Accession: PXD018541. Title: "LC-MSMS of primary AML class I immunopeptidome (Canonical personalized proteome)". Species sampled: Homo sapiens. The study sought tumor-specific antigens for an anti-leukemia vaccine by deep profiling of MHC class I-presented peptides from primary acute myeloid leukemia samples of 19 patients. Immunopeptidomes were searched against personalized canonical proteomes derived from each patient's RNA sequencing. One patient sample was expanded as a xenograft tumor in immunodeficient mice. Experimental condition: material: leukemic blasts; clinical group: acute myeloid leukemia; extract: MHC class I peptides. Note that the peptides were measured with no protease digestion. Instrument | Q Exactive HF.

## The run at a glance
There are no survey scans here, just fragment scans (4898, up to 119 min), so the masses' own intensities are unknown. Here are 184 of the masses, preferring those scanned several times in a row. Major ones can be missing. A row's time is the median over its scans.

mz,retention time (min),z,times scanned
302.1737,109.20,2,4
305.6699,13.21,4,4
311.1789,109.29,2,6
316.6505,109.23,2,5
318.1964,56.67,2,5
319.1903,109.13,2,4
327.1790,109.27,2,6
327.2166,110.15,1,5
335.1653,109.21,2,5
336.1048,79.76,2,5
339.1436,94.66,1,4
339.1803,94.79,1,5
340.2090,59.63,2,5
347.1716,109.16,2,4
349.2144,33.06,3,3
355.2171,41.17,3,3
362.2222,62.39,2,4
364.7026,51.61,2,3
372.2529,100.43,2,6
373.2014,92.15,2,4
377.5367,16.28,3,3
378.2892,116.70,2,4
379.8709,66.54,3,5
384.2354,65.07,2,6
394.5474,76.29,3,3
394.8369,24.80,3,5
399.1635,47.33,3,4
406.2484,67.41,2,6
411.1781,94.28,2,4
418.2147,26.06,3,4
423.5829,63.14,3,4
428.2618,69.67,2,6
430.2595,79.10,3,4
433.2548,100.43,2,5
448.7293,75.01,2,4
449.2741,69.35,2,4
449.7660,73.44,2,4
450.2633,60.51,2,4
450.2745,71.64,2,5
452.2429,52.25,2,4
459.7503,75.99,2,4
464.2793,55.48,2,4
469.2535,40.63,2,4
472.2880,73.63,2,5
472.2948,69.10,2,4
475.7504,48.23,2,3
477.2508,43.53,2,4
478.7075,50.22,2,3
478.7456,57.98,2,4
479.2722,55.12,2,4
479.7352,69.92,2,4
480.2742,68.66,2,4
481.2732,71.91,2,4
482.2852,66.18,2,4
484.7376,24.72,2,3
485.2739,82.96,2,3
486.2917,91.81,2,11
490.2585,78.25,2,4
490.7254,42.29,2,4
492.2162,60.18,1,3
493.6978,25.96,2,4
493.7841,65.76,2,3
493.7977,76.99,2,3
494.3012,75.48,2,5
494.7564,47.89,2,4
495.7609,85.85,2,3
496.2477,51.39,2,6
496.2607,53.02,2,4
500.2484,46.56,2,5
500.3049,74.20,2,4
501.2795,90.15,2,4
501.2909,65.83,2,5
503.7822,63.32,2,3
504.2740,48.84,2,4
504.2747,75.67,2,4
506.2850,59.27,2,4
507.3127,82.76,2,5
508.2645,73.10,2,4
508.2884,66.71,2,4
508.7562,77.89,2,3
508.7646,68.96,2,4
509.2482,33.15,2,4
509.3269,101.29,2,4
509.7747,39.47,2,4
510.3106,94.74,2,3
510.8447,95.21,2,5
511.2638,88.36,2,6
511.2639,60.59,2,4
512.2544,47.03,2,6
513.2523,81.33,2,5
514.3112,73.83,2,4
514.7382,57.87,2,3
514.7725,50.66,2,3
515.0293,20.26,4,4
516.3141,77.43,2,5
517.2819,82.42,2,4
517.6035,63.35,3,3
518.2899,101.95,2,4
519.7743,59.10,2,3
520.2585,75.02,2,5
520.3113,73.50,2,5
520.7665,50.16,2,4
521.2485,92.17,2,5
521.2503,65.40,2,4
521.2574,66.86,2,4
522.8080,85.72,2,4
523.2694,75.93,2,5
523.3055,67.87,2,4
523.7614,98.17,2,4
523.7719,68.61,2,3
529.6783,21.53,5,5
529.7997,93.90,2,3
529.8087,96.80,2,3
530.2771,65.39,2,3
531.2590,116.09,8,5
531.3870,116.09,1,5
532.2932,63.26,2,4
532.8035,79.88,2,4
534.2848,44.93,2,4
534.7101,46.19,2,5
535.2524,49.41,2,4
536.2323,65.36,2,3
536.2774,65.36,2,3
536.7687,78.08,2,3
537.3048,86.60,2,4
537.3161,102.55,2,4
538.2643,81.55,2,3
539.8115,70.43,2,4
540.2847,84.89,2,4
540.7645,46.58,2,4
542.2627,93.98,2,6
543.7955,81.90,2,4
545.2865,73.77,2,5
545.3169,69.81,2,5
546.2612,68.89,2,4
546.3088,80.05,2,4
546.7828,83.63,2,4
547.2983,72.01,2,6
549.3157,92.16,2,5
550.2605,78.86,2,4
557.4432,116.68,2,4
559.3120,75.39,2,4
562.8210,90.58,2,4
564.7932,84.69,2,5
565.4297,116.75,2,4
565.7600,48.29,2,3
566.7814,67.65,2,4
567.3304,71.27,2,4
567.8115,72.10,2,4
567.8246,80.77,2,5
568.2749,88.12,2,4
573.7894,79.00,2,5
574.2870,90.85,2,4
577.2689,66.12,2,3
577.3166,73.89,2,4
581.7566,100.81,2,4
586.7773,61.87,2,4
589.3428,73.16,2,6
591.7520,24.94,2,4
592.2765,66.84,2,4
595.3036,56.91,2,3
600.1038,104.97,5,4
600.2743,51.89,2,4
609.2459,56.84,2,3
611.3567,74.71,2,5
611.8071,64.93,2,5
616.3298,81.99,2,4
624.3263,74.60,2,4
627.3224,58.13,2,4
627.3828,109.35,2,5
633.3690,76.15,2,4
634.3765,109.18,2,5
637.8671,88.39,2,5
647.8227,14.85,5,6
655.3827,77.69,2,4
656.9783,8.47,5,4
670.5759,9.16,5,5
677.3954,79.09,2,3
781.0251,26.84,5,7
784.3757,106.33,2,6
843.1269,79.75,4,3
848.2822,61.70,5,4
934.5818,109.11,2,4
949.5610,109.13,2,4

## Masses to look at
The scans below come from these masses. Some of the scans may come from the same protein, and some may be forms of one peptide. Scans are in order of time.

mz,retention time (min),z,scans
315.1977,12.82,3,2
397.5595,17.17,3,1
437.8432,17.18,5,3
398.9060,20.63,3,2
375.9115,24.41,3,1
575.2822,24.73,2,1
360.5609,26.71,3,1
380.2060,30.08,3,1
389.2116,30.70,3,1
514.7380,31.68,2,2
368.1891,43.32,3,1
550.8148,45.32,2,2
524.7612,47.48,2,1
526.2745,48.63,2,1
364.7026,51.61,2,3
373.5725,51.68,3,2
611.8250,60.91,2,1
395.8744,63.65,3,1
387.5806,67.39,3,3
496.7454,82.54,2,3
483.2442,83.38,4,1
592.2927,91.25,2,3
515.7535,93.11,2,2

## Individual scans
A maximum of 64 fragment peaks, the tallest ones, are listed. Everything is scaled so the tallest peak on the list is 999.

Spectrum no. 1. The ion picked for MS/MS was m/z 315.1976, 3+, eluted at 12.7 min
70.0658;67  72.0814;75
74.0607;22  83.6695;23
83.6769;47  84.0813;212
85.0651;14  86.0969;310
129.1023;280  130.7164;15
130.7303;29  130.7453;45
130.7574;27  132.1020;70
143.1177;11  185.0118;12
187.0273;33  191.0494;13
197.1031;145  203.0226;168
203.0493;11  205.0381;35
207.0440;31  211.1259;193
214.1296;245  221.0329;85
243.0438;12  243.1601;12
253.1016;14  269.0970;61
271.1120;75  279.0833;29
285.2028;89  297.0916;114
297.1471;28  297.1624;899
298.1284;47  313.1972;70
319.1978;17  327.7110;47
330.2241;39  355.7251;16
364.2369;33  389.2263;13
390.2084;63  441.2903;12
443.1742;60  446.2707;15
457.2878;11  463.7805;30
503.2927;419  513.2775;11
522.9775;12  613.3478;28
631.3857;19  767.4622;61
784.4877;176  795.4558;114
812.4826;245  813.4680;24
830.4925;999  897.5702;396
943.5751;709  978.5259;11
Top hit: GRVKGRTGL, confident
From: Nuclear pore membrane glycoprotein 210 (NUP210, Q8TEM1)
Annotation: 132.1020 y1, 446.2707 y4, 503.2927 y5, 631.3857 y6, 214.1296 b2, 313.1972 b3, 441.2903 b4, 327.7110 b6(2+), 812.4826 b8, 197.1031 b2-NH3, 319.1978 b6-NH3(2+), 795.4558 b8-NH3, 285.2028 a3, 784.4877 a8, 943.5751 prec, 72.0814 imm. V, 74.0607 imm. T, 84.0813 imm. K-NH3, 86.0969 imm. L/I

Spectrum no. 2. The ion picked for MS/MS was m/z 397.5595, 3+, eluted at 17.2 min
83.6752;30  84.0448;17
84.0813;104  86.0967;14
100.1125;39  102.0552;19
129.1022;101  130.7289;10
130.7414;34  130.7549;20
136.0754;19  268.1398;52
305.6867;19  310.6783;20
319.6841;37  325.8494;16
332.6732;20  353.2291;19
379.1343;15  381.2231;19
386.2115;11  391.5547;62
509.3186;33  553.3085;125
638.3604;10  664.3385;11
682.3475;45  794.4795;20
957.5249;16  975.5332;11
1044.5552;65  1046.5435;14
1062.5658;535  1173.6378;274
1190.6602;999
Top hit: [-17.0265]-QRLKEYRSK, confident
From: Large ribosomal subunit protein eL13 (RPL13, P26373)
Annotation: 553.3085 y4, 682.3475 y5, 268.1398 b2, 381.2231 b3, 509.3186 b4, 638.3604 b5, 319.6841 b5(2+), 957.5249 b7, 1044.5552 b8, 129.1022 y1-H2O, 664.3385 y5-H2O, 332.6732 y5-H2O(2+), 310.6783 b5-H2O(2+), 84.0448 a1, 353.2291 a3, 391.5547 prec-H2O(3+), 1190.6602 prec, 84.0813 imm. K-NH3, 86.0967 imm. L/I, 102.0552 imm. E, 136.0754 imm. Y

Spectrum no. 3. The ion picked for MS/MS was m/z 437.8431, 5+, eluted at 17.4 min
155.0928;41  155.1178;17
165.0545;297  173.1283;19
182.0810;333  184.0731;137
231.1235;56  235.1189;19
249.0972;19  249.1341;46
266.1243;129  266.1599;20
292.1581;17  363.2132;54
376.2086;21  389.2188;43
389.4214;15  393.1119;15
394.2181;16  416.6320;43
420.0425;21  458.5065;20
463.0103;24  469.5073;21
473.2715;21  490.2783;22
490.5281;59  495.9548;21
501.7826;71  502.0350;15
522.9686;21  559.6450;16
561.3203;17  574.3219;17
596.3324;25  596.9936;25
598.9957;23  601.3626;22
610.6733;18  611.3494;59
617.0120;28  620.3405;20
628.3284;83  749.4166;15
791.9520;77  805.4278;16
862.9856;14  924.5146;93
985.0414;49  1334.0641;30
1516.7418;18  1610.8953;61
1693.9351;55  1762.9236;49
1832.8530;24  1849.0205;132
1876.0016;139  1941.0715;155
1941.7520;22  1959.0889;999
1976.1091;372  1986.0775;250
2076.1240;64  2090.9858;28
Top hit: no peptide assigned

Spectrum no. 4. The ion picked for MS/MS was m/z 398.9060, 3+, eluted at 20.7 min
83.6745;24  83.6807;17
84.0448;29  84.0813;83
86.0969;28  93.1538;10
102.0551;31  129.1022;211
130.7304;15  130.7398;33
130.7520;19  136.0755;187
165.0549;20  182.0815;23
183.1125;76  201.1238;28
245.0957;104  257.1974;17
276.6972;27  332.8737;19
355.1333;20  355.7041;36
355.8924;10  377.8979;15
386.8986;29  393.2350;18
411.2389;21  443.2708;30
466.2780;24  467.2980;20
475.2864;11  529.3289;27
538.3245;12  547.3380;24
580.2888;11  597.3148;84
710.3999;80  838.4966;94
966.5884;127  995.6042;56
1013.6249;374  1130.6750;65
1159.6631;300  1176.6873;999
Top hit: EVKKLMRKY, confident
From: Ras association domain-containing protein 2 (RASSF2, P50749)
Annotation: 182.0815 y1, 466.2780 y3, 597.3148 y4, 710.3999 y5, 355.7041 y5(2+), 838.4966 y6, 966.5884 y7, 355.8924 y8(3+), 443.2708 b7(2+), 1013.6249 b8, 580.2888 y4-NH3, 411.2389 y6-NH3(2+), 475.2864 y7-NH3(2+), 467.2980 b4-H2O, 995.6042 b8-H2O, 102.0551 a1, 201.1238 a2, 393.2350 prec-NH3(3+), 529.3289 int(KLMR), 84.0448 imm. E-H2O, 84.0813 imm. K-NH3, 86.0969 imm. L/I, 136.0755 imm. Y

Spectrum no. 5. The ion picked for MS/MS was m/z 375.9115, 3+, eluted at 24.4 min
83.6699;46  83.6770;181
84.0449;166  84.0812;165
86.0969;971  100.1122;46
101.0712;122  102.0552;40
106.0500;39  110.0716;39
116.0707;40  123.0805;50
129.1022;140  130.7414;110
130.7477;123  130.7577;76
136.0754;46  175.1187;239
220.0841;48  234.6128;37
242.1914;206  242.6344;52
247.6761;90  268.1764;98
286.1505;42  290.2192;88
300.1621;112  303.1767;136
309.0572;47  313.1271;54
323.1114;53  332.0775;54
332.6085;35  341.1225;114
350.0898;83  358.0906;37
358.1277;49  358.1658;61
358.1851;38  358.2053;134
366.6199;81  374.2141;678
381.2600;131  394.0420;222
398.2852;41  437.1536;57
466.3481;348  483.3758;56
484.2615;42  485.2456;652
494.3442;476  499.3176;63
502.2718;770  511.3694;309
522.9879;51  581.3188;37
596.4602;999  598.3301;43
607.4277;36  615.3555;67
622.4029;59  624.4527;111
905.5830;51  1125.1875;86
Top hit: KRILIQAQR, confident
From: Signal transducer and activator of transcription 2 (STAT2, P52630)
Annotation: 175.1187 y1, 303.1767 y2, 374.2141 y3, 502.2718 y4, 615.3555 y5, 499.3176 y8(2+), 398.2852 b3, 511.3694 b4, 624.4527 b5, 286.1505 y2-NH3, 484.2615 y4-H2O, 485.2456 y4-NH3, 598.3301 y5-NH3, 268.1764 b2-NH3, 381.2600 b3-NH3, 494.3442 b4-NH3, 247.6761 b4-NH3(2+), 607.4277 b5-NH3, 483.3758 a4, 596.4602 a5, 84.0449 imm. Q-NH3, 84.0812 imm. K-NH3, 86.0969 imm. L/I, 101.0712 imm. Q

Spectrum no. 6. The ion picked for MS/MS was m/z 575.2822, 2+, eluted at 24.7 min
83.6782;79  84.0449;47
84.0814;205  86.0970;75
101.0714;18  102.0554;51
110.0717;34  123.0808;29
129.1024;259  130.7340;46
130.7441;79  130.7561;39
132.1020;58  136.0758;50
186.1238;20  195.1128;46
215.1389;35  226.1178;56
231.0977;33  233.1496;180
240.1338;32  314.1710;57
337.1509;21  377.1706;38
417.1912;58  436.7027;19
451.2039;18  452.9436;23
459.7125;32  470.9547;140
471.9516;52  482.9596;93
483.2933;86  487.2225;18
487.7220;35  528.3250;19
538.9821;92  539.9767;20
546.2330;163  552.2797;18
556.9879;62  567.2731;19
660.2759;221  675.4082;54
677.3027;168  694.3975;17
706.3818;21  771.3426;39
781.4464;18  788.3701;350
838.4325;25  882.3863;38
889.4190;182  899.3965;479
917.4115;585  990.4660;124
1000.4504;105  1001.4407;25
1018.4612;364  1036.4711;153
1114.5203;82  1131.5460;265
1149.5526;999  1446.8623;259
Top hit: REMENKETL, confident
From: Mitogen-activated protein kinase kinase kinase 1 (MAP3K1, Q13233)
Annotation: 132.1020 y1, 233.1496 y2, 417.1912 b3, 546.2330 b4, 660.2759 b5, 788.3701 b6, 917.4115 b7, 1018.4612 b8, 215.1389 y2-H2O, 771.3426 b6-NH3, 899.3965 b7-H2O, 1000.4504 b8-H2O, 1001.4407 b8-NH3, 889.4190 a7, 990.4660 a8, 1149.5526 prec, 84.0449 imm. E-H2O, 84.0814 imm. K-NH3, 86.0970 imm. L/I, 102.0554 imm. E

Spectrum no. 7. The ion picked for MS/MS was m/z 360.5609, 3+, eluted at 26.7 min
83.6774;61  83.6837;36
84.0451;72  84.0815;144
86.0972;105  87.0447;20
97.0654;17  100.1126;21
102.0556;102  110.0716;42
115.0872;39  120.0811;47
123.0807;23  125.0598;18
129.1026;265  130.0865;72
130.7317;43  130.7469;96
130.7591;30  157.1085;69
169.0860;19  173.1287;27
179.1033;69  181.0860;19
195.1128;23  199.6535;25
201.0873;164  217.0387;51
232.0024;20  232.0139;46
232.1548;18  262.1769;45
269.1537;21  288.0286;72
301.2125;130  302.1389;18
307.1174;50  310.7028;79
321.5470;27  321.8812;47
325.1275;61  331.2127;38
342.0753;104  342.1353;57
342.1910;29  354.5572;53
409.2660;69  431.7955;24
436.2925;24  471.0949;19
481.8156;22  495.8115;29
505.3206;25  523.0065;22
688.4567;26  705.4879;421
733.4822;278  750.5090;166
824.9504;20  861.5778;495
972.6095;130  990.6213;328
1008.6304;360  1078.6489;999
Top hit: RRLPPIKEA, confident
From: Phosphatidylinositol 4-kinase alpha (PI4KA, P42356)
Annotation: 157.1085 b2(2+), 262.1769 b4(2+), 310.7028 b5(2+), 733.4822 b6, 861.5778 b7, 990.6213 b8, 495.8115 b8(2+), 201.0873 y2-H2O, 409.2660 b3-NH3, 972.6095 b8-H2O, 705.4879 a6, 354.5572 prec-H2O(3+), 436.2925 int(PPIK), 84.0451 imm. E-H2O, 84.0815 imm. K-NH3, 86.0972 imm. L/I, 102.0556 imm. E

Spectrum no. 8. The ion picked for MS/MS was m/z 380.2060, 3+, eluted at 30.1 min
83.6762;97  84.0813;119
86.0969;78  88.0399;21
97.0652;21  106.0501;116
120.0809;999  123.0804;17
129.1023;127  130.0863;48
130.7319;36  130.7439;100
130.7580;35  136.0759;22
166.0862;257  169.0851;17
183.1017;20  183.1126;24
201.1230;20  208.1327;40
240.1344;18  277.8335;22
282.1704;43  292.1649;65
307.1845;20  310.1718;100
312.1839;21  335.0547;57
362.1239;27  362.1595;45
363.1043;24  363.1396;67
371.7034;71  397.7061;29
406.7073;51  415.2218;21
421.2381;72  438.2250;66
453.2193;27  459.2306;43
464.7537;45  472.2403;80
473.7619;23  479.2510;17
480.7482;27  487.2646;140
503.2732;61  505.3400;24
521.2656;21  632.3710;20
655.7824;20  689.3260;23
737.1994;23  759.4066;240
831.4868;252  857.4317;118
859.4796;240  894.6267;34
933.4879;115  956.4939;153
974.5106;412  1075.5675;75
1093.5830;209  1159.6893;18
Top hit: SRMKKEVNF, fairly confident
From: Outer kinetochore KNL1 complex subunit KNL1 (KNL1, Q8NG31)
Annotation: 166.0862 y1, 503.2732 b4, 859.4796 b7, 487.2646 b8(2+), 307.1845 b5-H2O(2+), 371.7034 b6-H2O(2+), 421.2381 b7-H2O(2+), 956.4939 b8-NH3, 831.4868 a7, 84.0813 imm. K-NH3, 120.0809 imm. F

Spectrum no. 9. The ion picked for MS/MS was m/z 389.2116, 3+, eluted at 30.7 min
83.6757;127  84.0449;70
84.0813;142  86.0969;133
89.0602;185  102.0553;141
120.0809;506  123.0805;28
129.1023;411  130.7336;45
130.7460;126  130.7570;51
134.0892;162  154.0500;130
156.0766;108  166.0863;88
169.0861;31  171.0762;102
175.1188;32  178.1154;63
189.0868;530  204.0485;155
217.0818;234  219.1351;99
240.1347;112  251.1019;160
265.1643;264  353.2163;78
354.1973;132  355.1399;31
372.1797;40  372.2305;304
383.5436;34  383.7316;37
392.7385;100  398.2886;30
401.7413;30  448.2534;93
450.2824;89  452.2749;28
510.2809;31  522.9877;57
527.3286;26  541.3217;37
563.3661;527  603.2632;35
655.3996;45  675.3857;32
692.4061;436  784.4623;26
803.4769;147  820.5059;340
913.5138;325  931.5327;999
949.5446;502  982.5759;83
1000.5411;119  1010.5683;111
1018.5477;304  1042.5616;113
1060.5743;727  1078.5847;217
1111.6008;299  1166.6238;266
Top hit: SEEKELRKF, confident
From: WD repeat-containing protein 75 (WDR75, Q8IWA0)
Annotation: 166.0863 y1, 450.2824 y3, 563.3661 y4, 692.4061 y5, 820.5059 y6, 949.5446 y7, 1078.5847 y8, 217.0818 b2, 603.2632 b5, 1000.5411 b8, 675.3857 y5-NH3, 803.4769 y6-NH3, 931.5327 y7-H2O, 1060.5743 y8-H2O, 189.0868 a2, 398.2886 int(LRK), 527.3286 int(KELR), 84.0449 imm. E-H2O, 84.0813 imm. K-NH3, 86.0969 imm. L/I, 102.0553 imm. E, 120.0809 imm. F

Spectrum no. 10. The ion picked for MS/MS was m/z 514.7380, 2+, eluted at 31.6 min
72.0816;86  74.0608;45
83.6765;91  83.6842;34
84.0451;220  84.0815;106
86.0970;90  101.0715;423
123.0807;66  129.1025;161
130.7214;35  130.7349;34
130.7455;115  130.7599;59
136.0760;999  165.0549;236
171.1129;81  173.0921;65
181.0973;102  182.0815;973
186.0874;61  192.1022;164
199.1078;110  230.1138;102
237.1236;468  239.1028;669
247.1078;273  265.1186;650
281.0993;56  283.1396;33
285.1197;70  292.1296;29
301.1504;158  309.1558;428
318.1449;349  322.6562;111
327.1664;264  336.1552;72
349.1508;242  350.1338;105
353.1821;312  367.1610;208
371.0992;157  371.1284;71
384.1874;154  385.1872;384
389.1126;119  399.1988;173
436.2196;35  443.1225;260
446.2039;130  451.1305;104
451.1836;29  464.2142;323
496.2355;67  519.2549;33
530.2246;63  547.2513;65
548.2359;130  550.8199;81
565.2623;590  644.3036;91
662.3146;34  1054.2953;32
Top hit: YTAQPTQGY, confident
From: RNA-binding protein EWS (EWSR1, Q01844)
Annotation: 182.0815 y1, 239.1028 y2, 367.1610 y3, 565.2623 y5, 265.1186 b2, 336.1552 b3, 464.2142 b4, 662.3146 b6, 349.1508 y3-H2O, 350.1338 y3-NH3, 451.1836 y4-NH3, 547.2513 y5-H2O, 548.2359 y5-NH3, 247.1078 b2-H2O, 318.1449 b3-H2O, 446.2039 b4-H2O, 644.3036 b6-H2O, 237.1236 a2, 436.2196 a4, 171.1129 int(PT-CO), 173.0921 int(TA), 181.0973 int(PT-H2O), 186.0874 int(QG), 199.1078 int(PT), 230.1138 int(TQ), 283.1396 int(TAQ-H2O), 301.1504 int(TAQ), 309.1558 int(QPT-H2O), 327.1664 int(QPT), 384.1874 int(PTQG), 74.0608 imm. T, 84.0451 imm. Q-NH3, 101.0715 imm. Q, 136.0760 imm. Y

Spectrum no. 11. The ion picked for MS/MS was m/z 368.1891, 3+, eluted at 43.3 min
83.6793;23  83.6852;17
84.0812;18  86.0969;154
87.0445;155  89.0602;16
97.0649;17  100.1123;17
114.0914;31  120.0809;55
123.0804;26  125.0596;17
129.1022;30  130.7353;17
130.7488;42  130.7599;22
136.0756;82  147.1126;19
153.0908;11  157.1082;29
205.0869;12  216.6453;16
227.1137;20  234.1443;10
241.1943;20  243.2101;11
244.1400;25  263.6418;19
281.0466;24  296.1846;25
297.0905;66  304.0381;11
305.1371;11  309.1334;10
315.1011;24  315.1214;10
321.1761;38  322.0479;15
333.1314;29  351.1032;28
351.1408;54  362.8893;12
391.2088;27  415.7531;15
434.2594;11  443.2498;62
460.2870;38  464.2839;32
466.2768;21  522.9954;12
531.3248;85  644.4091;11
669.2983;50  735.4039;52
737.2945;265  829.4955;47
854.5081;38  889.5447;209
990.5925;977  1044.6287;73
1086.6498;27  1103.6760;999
Top hit: SRFYDLSSK, fairly confident
From: 26S proteasome non-ATPase regulatory subunit 13 (PSMD13, Q9UNM6)
Annotation: 147.1126 y1, 234.1443 y2, 321.1761 y3, 434.2594 y4, 244.1400 b2, 391.2088 b3, 669.2983 b5, 129.1022 y1-H2O, 227.1137 b2-NH3, 84.0812 imm. K-NH3, 86.0969 imm. L/I, 120.0809 imm. F, 136.0756 imm. Y

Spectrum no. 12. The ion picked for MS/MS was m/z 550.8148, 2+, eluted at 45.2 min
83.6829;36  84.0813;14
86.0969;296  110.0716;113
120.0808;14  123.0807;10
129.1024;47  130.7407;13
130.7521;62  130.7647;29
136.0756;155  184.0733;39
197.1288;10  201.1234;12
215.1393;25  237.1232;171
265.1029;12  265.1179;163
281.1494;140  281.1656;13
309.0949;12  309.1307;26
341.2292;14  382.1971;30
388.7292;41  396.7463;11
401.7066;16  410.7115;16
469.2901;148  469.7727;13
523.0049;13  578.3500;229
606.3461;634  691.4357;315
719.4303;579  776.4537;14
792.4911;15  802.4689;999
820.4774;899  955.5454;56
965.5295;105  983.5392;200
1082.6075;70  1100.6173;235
Top hit: RLAQHITYV, confident
From: DNA replication licensing factor MCM7 (MCM7, P33993)
Annotation: 281.1494 y2, 382.1971 y3, 341.2292 b3, 469.2901 b4, 606.3461 b5, 719.4303 b6, 820.4774 b7, 983.5392 b8, 802.4689 b7-H2O, 965.5295 b8-H2O, 578.3500 a5, 691.4357 a6, 955.5454 a8, 1100.6173 prec, 197.1288 int(IT-H2O), 215.1393 int(IT), 237.1232 int(TY-CO), 265.1179 int(TY), 86.0969 imm. L/I, 110.0716 imm. H, 136.0756 imm. Y

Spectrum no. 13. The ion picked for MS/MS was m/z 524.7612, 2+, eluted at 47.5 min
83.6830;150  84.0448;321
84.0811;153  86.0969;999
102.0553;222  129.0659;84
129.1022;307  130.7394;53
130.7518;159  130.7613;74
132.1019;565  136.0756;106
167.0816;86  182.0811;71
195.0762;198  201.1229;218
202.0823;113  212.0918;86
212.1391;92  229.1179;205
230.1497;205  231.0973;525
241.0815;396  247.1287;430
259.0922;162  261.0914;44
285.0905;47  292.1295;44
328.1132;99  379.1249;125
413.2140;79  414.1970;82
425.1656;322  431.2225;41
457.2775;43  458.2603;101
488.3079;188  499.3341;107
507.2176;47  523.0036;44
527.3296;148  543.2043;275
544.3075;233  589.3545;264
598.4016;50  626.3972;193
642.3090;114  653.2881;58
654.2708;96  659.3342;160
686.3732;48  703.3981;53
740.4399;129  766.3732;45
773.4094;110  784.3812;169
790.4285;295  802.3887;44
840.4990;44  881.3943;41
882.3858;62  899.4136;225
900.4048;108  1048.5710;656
Top hit: EESNTKIDL, confident
From: Vigilin (HDLBP, Q00341)
Annotation: 132.1019 y1, 247.1287 y2, 488.3079 y4, 589.3545 y5, 703.3981 y6, 790.4285 y7, 259.0922 b2, 802.3887 b7, 229.1179 y2-H2O, 686.3732 y6-NH3, 773.4094 y7-NH3, 241.0815 b2-H2O, 328.1132 b3-H2O, 543.2043 b5-H2O, 784.3812 b7-H2O, 899.4136 b8-H2O, 102.0553 a1, 231.0973 a2, 202.0823 int(SN), 212.1391 int(TK-H2O), 230.1497 int(TK), 431.2225 int(SNTK), 457.2775 int(NTKI), 458.2603 int(TKID), 84.0448 imm. E-H2O, 84.0811 imm. K-NH3, 86.0969 imm. L/I

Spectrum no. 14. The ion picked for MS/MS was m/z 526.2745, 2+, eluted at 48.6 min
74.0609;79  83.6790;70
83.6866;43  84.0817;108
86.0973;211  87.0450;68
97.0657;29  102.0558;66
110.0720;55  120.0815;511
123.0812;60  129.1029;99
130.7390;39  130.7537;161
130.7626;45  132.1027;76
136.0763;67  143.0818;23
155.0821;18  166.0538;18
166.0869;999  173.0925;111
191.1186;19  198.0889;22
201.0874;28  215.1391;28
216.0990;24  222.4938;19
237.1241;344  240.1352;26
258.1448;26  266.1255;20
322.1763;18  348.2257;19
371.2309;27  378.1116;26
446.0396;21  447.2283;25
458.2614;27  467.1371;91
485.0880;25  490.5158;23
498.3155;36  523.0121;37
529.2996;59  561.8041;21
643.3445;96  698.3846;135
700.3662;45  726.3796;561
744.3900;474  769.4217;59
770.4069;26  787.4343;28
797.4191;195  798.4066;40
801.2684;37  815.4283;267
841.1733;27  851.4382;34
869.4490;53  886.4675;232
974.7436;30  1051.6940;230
Top hit: KELSANTAAF, confident
From: Sorting nexin-2 (SNX2, O60749)
Annotation: 166.0869 y1, 237.1241 y2, 258.1448 b2, 371.2309 b3, 458.2614 b4, 529.2996 b5, 643.3445 b6, 322.1763 b6(2+), 744.3900 b7, 815.4283 b8, 886.4675 b9, 240.1352 b2-H2O, 726.3796 b7-H2O, 797.4191 b8-H2O, 798.4066 b8-NH3, 869.4490 b9-NH3, 787.4343 a8, 143.0818 int(AA), 155.0821 int(TA-H2O), 173.0925 int(TA), 198.0889 int(NT-H2O), 216.0990 int(NT), 74.0609 imm. T, 84.0817 imm. K-NH3, 86.0973 imm. L/I, 102.0558 imm. E, 120.0815 imm. F

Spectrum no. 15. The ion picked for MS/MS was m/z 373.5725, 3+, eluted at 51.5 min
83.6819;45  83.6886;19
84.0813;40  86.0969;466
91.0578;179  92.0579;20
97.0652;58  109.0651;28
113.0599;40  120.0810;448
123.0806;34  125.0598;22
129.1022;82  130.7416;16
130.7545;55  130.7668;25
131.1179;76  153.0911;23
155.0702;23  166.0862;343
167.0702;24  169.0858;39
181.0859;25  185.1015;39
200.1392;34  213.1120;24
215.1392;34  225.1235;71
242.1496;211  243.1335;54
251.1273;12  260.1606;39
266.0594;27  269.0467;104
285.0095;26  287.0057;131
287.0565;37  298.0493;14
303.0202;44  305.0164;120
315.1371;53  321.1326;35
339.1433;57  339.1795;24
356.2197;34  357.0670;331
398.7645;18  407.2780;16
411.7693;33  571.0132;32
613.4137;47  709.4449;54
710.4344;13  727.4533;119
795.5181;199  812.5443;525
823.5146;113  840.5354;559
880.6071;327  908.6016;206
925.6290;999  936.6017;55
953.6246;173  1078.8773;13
Top hit: IRKSKNILF, fairly confident
From: Nascent polypeptide-associated complex subunit alpha (NACA, Q13765) (or a close relative)
Annotation: 166.0862 y1, 613.4137 b5, 727.4533 b6, 840.5354 b7, 953.6246 b8, 709.4449 b6-H2O, 710.4344 b6-NH3, 823.5146 b7-NH3, 411.7693 b7-H2O(2+), 936.6017 b8-NH3, 812.5443 a7, 925.6290 a8, 84.0813 imm. K-NH3, 86.0969 imm. L/I, 120.0810 imm. F

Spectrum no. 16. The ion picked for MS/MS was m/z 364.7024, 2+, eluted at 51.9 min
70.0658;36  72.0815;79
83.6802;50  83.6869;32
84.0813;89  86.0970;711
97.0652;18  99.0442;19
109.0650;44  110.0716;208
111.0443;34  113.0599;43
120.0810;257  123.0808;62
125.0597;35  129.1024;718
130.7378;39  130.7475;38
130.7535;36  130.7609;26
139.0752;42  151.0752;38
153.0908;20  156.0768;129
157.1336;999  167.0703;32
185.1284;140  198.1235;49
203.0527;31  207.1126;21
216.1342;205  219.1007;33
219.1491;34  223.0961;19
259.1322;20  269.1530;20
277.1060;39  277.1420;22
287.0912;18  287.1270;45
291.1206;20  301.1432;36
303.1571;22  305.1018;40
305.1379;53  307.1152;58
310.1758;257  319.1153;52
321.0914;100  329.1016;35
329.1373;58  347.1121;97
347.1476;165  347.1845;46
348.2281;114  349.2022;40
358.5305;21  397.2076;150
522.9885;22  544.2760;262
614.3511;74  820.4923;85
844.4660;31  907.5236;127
Top hit: no peptide assigned

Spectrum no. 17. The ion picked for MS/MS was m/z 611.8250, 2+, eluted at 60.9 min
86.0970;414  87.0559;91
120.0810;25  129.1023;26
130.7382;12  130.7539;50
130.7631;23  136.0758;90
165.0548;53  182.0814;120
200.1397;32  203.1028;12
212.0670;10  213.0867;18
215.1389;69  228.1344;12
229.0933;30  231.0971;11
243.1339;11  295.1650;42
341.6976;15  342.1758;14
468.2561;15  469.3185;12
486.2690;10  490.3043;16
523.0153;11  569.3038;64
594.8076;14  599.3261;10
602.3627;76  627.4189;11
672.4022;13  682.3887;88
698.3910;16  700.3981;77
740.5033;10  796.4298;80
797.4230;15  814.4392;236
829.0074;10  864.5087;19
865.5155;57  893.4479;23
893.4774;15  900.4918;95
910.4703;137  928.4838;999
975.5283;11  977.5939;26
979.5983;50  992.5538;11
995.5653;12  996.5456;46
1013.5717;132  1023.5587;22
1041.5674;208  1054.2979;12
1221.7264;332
Top hit: ETVRTLNNLY, confident
From: Golgin subfamily A member 7 (GOLGA7, Q7Z5G4)
Annotation: 182.0814 y1, 295.1650 y2, 893.4774 y7, 992.5538 y8, 231.0971 b2, 486.2690 b4, 700.3981 b6, 814.4392 b7, 928.4838 b8, 1041.5674 b9, 975.5283 y8-NH3, 213.0867 b2-H2O, 468.2561 b4-H2O, 569.3038 b5-H2O, 682.3887 b6-H2O, 341.6976 b6-H2O(2+), 796.4298 b7-H2O, 797.4230 b7-NH3, 910.4703 b8-H2O, 1023.5587 b9-H2O, 203.1028 a2, 672.4022 a6, 900.4918 a8, 1013.5717 a9, 200.1397 int(LN-CO), 215.1389 int(TL), 228.1344 int(LN), 229.0933 int(NN), 342.1758 int(LNN), 86.0970 imm. L/I, 87.0559 imm. N, 136.0758 imm. Y

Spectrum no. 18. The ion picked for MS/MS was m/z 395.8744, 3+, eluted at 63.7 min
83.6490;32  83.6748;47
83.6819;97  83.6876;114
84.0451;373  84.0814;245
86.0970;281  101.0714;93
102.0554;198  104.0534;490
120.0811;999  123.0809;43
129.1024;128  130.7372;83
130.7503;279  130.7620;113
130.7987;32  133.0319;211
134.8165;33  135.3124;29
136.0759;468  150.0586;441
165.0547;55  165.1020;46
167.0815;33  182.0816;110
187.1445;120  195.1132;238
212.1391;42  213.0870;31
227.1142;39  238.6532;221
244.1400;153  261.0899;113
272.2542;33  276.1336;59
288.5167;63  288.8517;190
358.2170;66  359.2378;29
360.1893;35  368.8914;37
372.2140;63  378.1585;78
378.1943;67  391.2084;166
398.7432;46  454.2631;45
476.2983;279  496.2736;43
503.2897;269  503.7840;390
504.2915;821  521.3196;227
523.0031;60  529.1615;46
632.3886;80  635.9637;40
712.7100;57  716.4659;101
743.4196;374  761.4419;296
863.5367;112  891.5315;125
Top hit: SRFIKFQEM, confident
From: DNA replication licensing factor MCM7 (MCM7, P33993)
Annotation: 150.0586 y1, 244.1400 b2, 391.2084 b3, 504.2915 b4, 632.3886 b5, 454.2631 b7(2+), 261.0899 y2-H2O, 227.1142 b2-NH3, 761.4419 b6-H2O, 476.2983 a4, 84.0451 imm. E-H2O, 84.0814 imm. K-NH3, 86.0970 imm. L/I, 101.0714 imm. Q, 102.0554 imm. E, 104.0534 imm. M, 120.0811 imm. F

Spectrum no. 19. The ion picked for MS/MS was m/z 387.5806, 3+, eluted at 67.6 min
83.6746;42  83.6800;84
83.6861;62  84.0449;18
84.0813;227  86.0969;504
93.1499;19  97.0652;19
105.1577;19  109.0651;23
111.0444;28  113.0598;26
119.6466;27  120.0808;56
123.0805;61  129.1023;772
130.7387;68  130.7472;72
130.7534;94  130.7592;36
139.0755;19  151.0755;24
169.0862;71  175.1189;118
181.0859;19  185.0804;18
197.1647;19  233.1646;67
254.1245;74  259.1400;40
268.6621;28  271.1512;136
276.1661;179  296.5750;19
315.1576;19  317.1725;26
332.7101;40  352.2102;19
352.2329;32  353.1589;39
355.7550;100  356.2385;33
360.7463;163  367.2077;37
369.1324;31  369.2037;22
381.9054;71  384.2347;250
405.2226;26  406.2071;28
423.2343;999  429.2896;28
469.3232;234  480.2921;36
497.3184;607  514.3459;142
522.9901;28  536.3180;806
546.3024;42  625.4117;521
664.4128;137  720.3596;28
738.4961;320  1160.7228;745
Top hit: NRLLKLFTR, confident
From: Double-strand-break repair protein rad21 homolog (RAD21, O60216)
Annotation: 175.1189 y1, 276.1661 y2, 423.2343 y3, 536.3180 y4, 268.6621 y4(2+), 664.4128 y5, 332.7101 y5(2+), 271.1512 b2, 384.2347 b3, 497.3184 b4, 625.4117 b5, 738.4961 b6, 259.1400 y2-NH3, 405.2226 y3-H2O, 406.2071 y3-NH3, 254.1245 b2-NH3, 367.2077 b3-NH3, 480.2921 b4-NH3, 360.7463 b6-H2O(2+), 356.2385 a3, 469.3232 a4, 381.9054 prec-NH3(3+), 1160.7228 prec, 84.0813 imm. K-NH3, 86.0969 imm. L/I, 120.0808 imm. F

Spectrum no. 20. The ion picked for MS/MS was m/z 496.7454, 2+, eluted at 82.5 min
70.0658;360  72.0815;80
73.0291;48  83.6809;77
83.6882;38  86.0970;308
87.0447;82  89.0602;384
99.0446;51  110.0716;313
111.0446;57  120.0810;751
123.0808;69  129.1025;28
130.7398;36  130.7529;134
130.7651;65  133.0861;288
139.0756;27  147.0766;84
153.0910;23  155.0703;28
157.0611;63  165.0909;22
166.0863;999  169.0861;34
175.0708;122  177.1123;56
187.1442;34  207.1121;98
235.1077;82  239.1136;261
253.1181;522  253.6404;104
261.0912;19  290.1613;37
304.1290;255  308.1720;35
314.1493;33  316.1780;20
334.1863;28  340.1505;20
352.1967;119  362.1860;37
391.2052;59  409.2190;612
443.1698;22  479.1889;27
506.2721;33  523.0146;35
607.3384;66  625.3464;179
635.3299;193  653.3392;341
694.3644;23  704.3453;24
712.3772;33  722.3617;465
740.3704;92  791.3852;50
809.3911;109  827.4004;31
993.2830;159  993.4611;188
Top hit: HTIGPFSSF, confident
From: Tubulin polyglutamylase TTLL5 (TTLL5, Q6EMB2)
Annotation: 166.0863 y1, 253.1181 y2, 340.1505 y3, 239.1136 b2, 352.1967 b3, 409.2190 b4, 506.2721 b5, 253.6404 b5(2+), 653.3392 b6, 740.3704 b7, 827.4004 b8, 235.1077 y2-H2O, 334.1863 b3-H2O, 391.2052 b4-H2O, 635.3299 b6-H2O, 722.3617 b7-H2O, 809.3911 b8-H2O, 625.3464 a6, 712.3772 a7, 147.0766 int(SS-CO), 157.0611 int(SS-H2O), 175.0708 int(SS), 70.0658 imm. P, 86.0970 imm. L/I, 110.0716 imm. H, 120.0810 imm. F

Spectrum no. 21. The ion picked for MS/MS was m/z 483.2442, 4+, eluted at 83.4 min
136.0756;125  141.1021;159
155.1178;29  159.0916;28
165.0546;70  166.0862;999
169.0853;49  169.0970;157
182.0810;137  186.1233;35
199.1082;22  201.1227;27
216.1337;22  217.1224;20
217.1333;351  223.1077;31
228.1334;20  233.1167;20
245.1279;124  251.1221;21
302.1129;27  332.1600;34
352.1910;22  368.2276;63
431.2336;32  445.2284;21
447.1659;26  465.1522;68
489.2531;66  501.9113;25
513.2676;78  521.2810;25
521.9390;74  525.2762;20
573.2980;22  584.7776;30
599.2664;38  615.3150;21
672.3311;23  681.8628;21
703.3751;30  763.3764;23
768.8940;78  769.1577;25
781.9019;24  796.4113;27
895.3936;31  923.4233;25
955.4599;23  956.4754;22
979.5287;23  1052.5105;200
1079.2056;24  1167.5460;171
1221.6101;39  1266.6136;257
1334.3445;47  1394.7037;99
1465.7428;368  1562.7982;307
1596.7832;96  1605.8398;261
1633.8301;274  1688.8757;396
Top hit: PFSKKDWYDVKAPAMF, confident
From: Small ribosomal subunit protein eS1 (RPS3A, P61247)
Annotation: 166.0862 y1, 245.1279 b2, 332.1600 b3, 703.3751 b6, 352.1910 b6(2+), 445.2284 b7(2+), 1052.5105 b8, 1167.5460 b9, 1266.6136 b10, 1394.7037 b11, 1465.7428 b12, 489.2531 b12(3+), 1562.7982 b13, 781.9019 b13(2+), 1633.8301 b14, 217.1333 a2, 1605.8398 a14, 141.1021 int(AP-CO), 169.0970 int(AP), 216.1337 int(SK), 302.1129 int(DW), 368.2276 int(KAPA), 136.0756 imm. Y, 159.0916 imm. W

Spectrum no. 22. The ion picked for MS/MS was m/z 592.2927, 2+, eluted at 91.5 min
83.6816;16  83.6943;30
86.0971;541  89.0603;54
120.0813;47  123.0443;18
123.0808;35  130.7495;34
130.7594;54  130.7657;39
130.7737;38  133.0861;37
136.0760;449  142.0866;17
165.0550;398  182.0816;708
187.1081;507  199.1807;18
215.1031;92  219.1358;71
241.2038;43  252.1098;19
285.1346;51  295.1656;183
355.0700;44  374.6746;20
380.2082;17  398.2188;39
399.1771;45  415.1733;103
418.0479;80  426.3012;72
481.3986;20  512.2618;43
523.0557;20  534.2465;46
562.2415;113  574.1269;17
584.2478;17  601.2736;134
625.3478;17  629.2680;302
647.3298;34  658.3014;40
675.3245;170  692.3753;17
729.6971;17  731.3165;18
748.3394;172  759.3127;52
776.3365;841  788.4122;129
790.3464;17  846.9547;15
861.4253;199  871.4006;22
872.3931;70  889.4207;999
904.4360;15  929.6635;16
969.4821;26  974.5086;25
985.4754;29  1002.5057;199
Top hit: DVYNHFLLY, confident
From: Transcription elongation factor SPT6 (SUPT6H, Q7KZ85)
Annotation: 182.0816 y1, 295.1656 y2, 692.3753 y5, 969.4821 y7, 215.1031 b2, 629.2680 b5, 776.3365 b6, 889.4207 b7, 1002.5057 b8, 759.3127 b6-NH3, 872.3931 b7-NH3, 985.4754 b8-NH3, 187.1081 a2, 601.2736 a5, 748.3394 a6, 861.4253 a7, 974.5086 a8, 252.1098 int(NH), 285.1346 int(HF), 398.2188 int(HFL), 399.1771 int(NHF), 415.1733 int(YNH), 512.2618 int(NHFL), 562.2415 int(YNHF), 86.0971 imm. L/I, 120.0813 imm. F, 136.0760 imm. Y

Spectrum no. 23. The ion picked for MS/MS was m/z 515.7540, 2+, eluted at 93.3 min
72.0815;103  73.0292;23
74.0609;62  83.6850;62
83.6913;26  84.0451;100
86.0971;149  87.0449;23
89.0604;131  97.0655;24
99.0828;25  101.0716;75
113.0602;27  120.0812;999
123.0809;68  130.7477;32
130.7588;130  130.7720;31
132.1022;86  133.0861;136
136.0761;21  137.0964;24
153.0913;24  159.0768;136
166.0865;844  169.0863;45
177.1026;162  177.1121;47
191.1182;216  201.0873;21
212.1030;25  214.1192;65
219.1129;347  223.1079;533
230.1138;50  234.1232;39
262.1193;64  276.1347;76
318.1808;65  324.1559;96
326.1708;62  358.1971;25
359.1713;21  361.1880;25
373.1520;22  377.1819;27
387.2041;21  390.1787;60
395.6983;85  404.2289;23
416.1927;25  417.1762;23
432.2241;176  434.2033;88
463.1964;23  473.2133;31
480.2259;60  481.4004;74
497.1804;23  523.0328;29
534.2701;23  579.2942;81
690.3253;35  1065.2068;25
Top hit: FAVNFQTGF, confident
From: Galectin-9 (LGALS9, O00182)
Annotation: 166.0865 y1, 223.1079 y2, 324.1559 y3, 219.1129 b2, 318.1808 b3, 432.2241 b4, 579.2942 b5, 434.2033 y4-H2O, 690.3253 b6-NH3, 191.1182 a2, 404.2289 a4, 159.0768 int(TG), 212.1030 int(QT-H2O), 214.1192 int(VN), 230.1138 int(QT), 234.1232 int(NF-CO), 262.1193 int(NF), 276.1347 int(FQ), 359.1713 int(FQT-H2O), 361.1880 int(VNF), 377.1819 int(FQT), 390.1787 int(NFQ), 72.0815 imm. V, 74.0609 imm. T, 84.0451 imm. Q-NH3, 101.0716 imm. Q, 120.0812 imm. F

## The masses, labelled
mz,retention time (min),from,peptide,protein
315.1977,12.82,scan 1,GRVKGRTGL,NUP210
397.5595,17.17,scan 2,[-17.0265]-QRLKEYRSK,RPL13
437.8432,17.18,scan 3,unknown,-
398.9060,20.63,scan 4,EVKKLMRKY,RASSF2
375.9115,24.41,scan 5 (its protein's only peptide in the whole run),KRILIQAQR,STAT2 (rests on one peptide)
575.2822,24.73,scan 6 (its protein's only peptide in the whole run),REMENKETL,MAP3K1 (rests on one peptide)
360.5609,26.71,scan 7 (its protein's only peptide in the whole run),RRLPPIKEA,PI4KA (rests on one peptide)
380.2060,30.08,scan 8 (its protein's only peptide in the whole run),SRMKKEVNF,KNL1 (rests on one peptide)
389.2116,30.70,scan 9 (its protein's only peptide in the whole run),SEEKELRKF,WDR75 (rests on one peptide)
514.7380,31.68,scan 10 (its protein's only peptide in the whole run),YTAQPTQGY,EWSR1 (rests on one peptide)
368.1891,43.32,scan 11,SRFYDLSSK,PSMD13
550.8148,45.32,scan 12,RLAQHITYV,MCM7
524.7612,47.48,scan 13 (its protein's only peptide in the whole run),EESNTKIDL,HDLBP (rests on one peptide)
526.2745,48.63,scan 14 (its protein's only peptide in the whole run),KELSANTAAF,SNX2 (rests on one peptide)
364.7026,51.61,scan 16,unknown,-
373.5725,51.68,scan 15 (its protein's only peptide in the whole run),IRKSKNILF,NACA (or a close relative) (rests on one peptide)
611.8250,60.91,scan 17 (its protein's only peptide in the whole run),ETVRTLNNLY,GOLGA7 (rests on one peptide)
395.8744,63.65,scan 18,SRFIKFQEM,MCM7
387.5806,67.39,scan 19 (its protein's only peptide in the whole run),NRLLKLFTR,RAD21 (rests on one peptide)
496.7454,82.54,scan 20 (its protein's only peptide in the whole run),HTIGPFSSF,TTLL5 (rests on one peptide)
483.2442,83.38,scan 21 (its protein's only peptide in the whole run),PFSKKDWYDVKAPAMF,RPS3A (rests on one peptide)
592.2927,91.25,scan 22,DVYNHFLLY,SUPT6H
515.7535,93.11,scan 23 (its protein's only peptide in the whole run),FAVNFQTGF,LGALS9 (rests on one peptide)

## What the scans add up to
- Scans 12 and 18: 2 peptides of DNA replication licensing factor MCM7 (MCM7, P33993). These scans cover residues 227-235 and 532-540 of its 719 residues.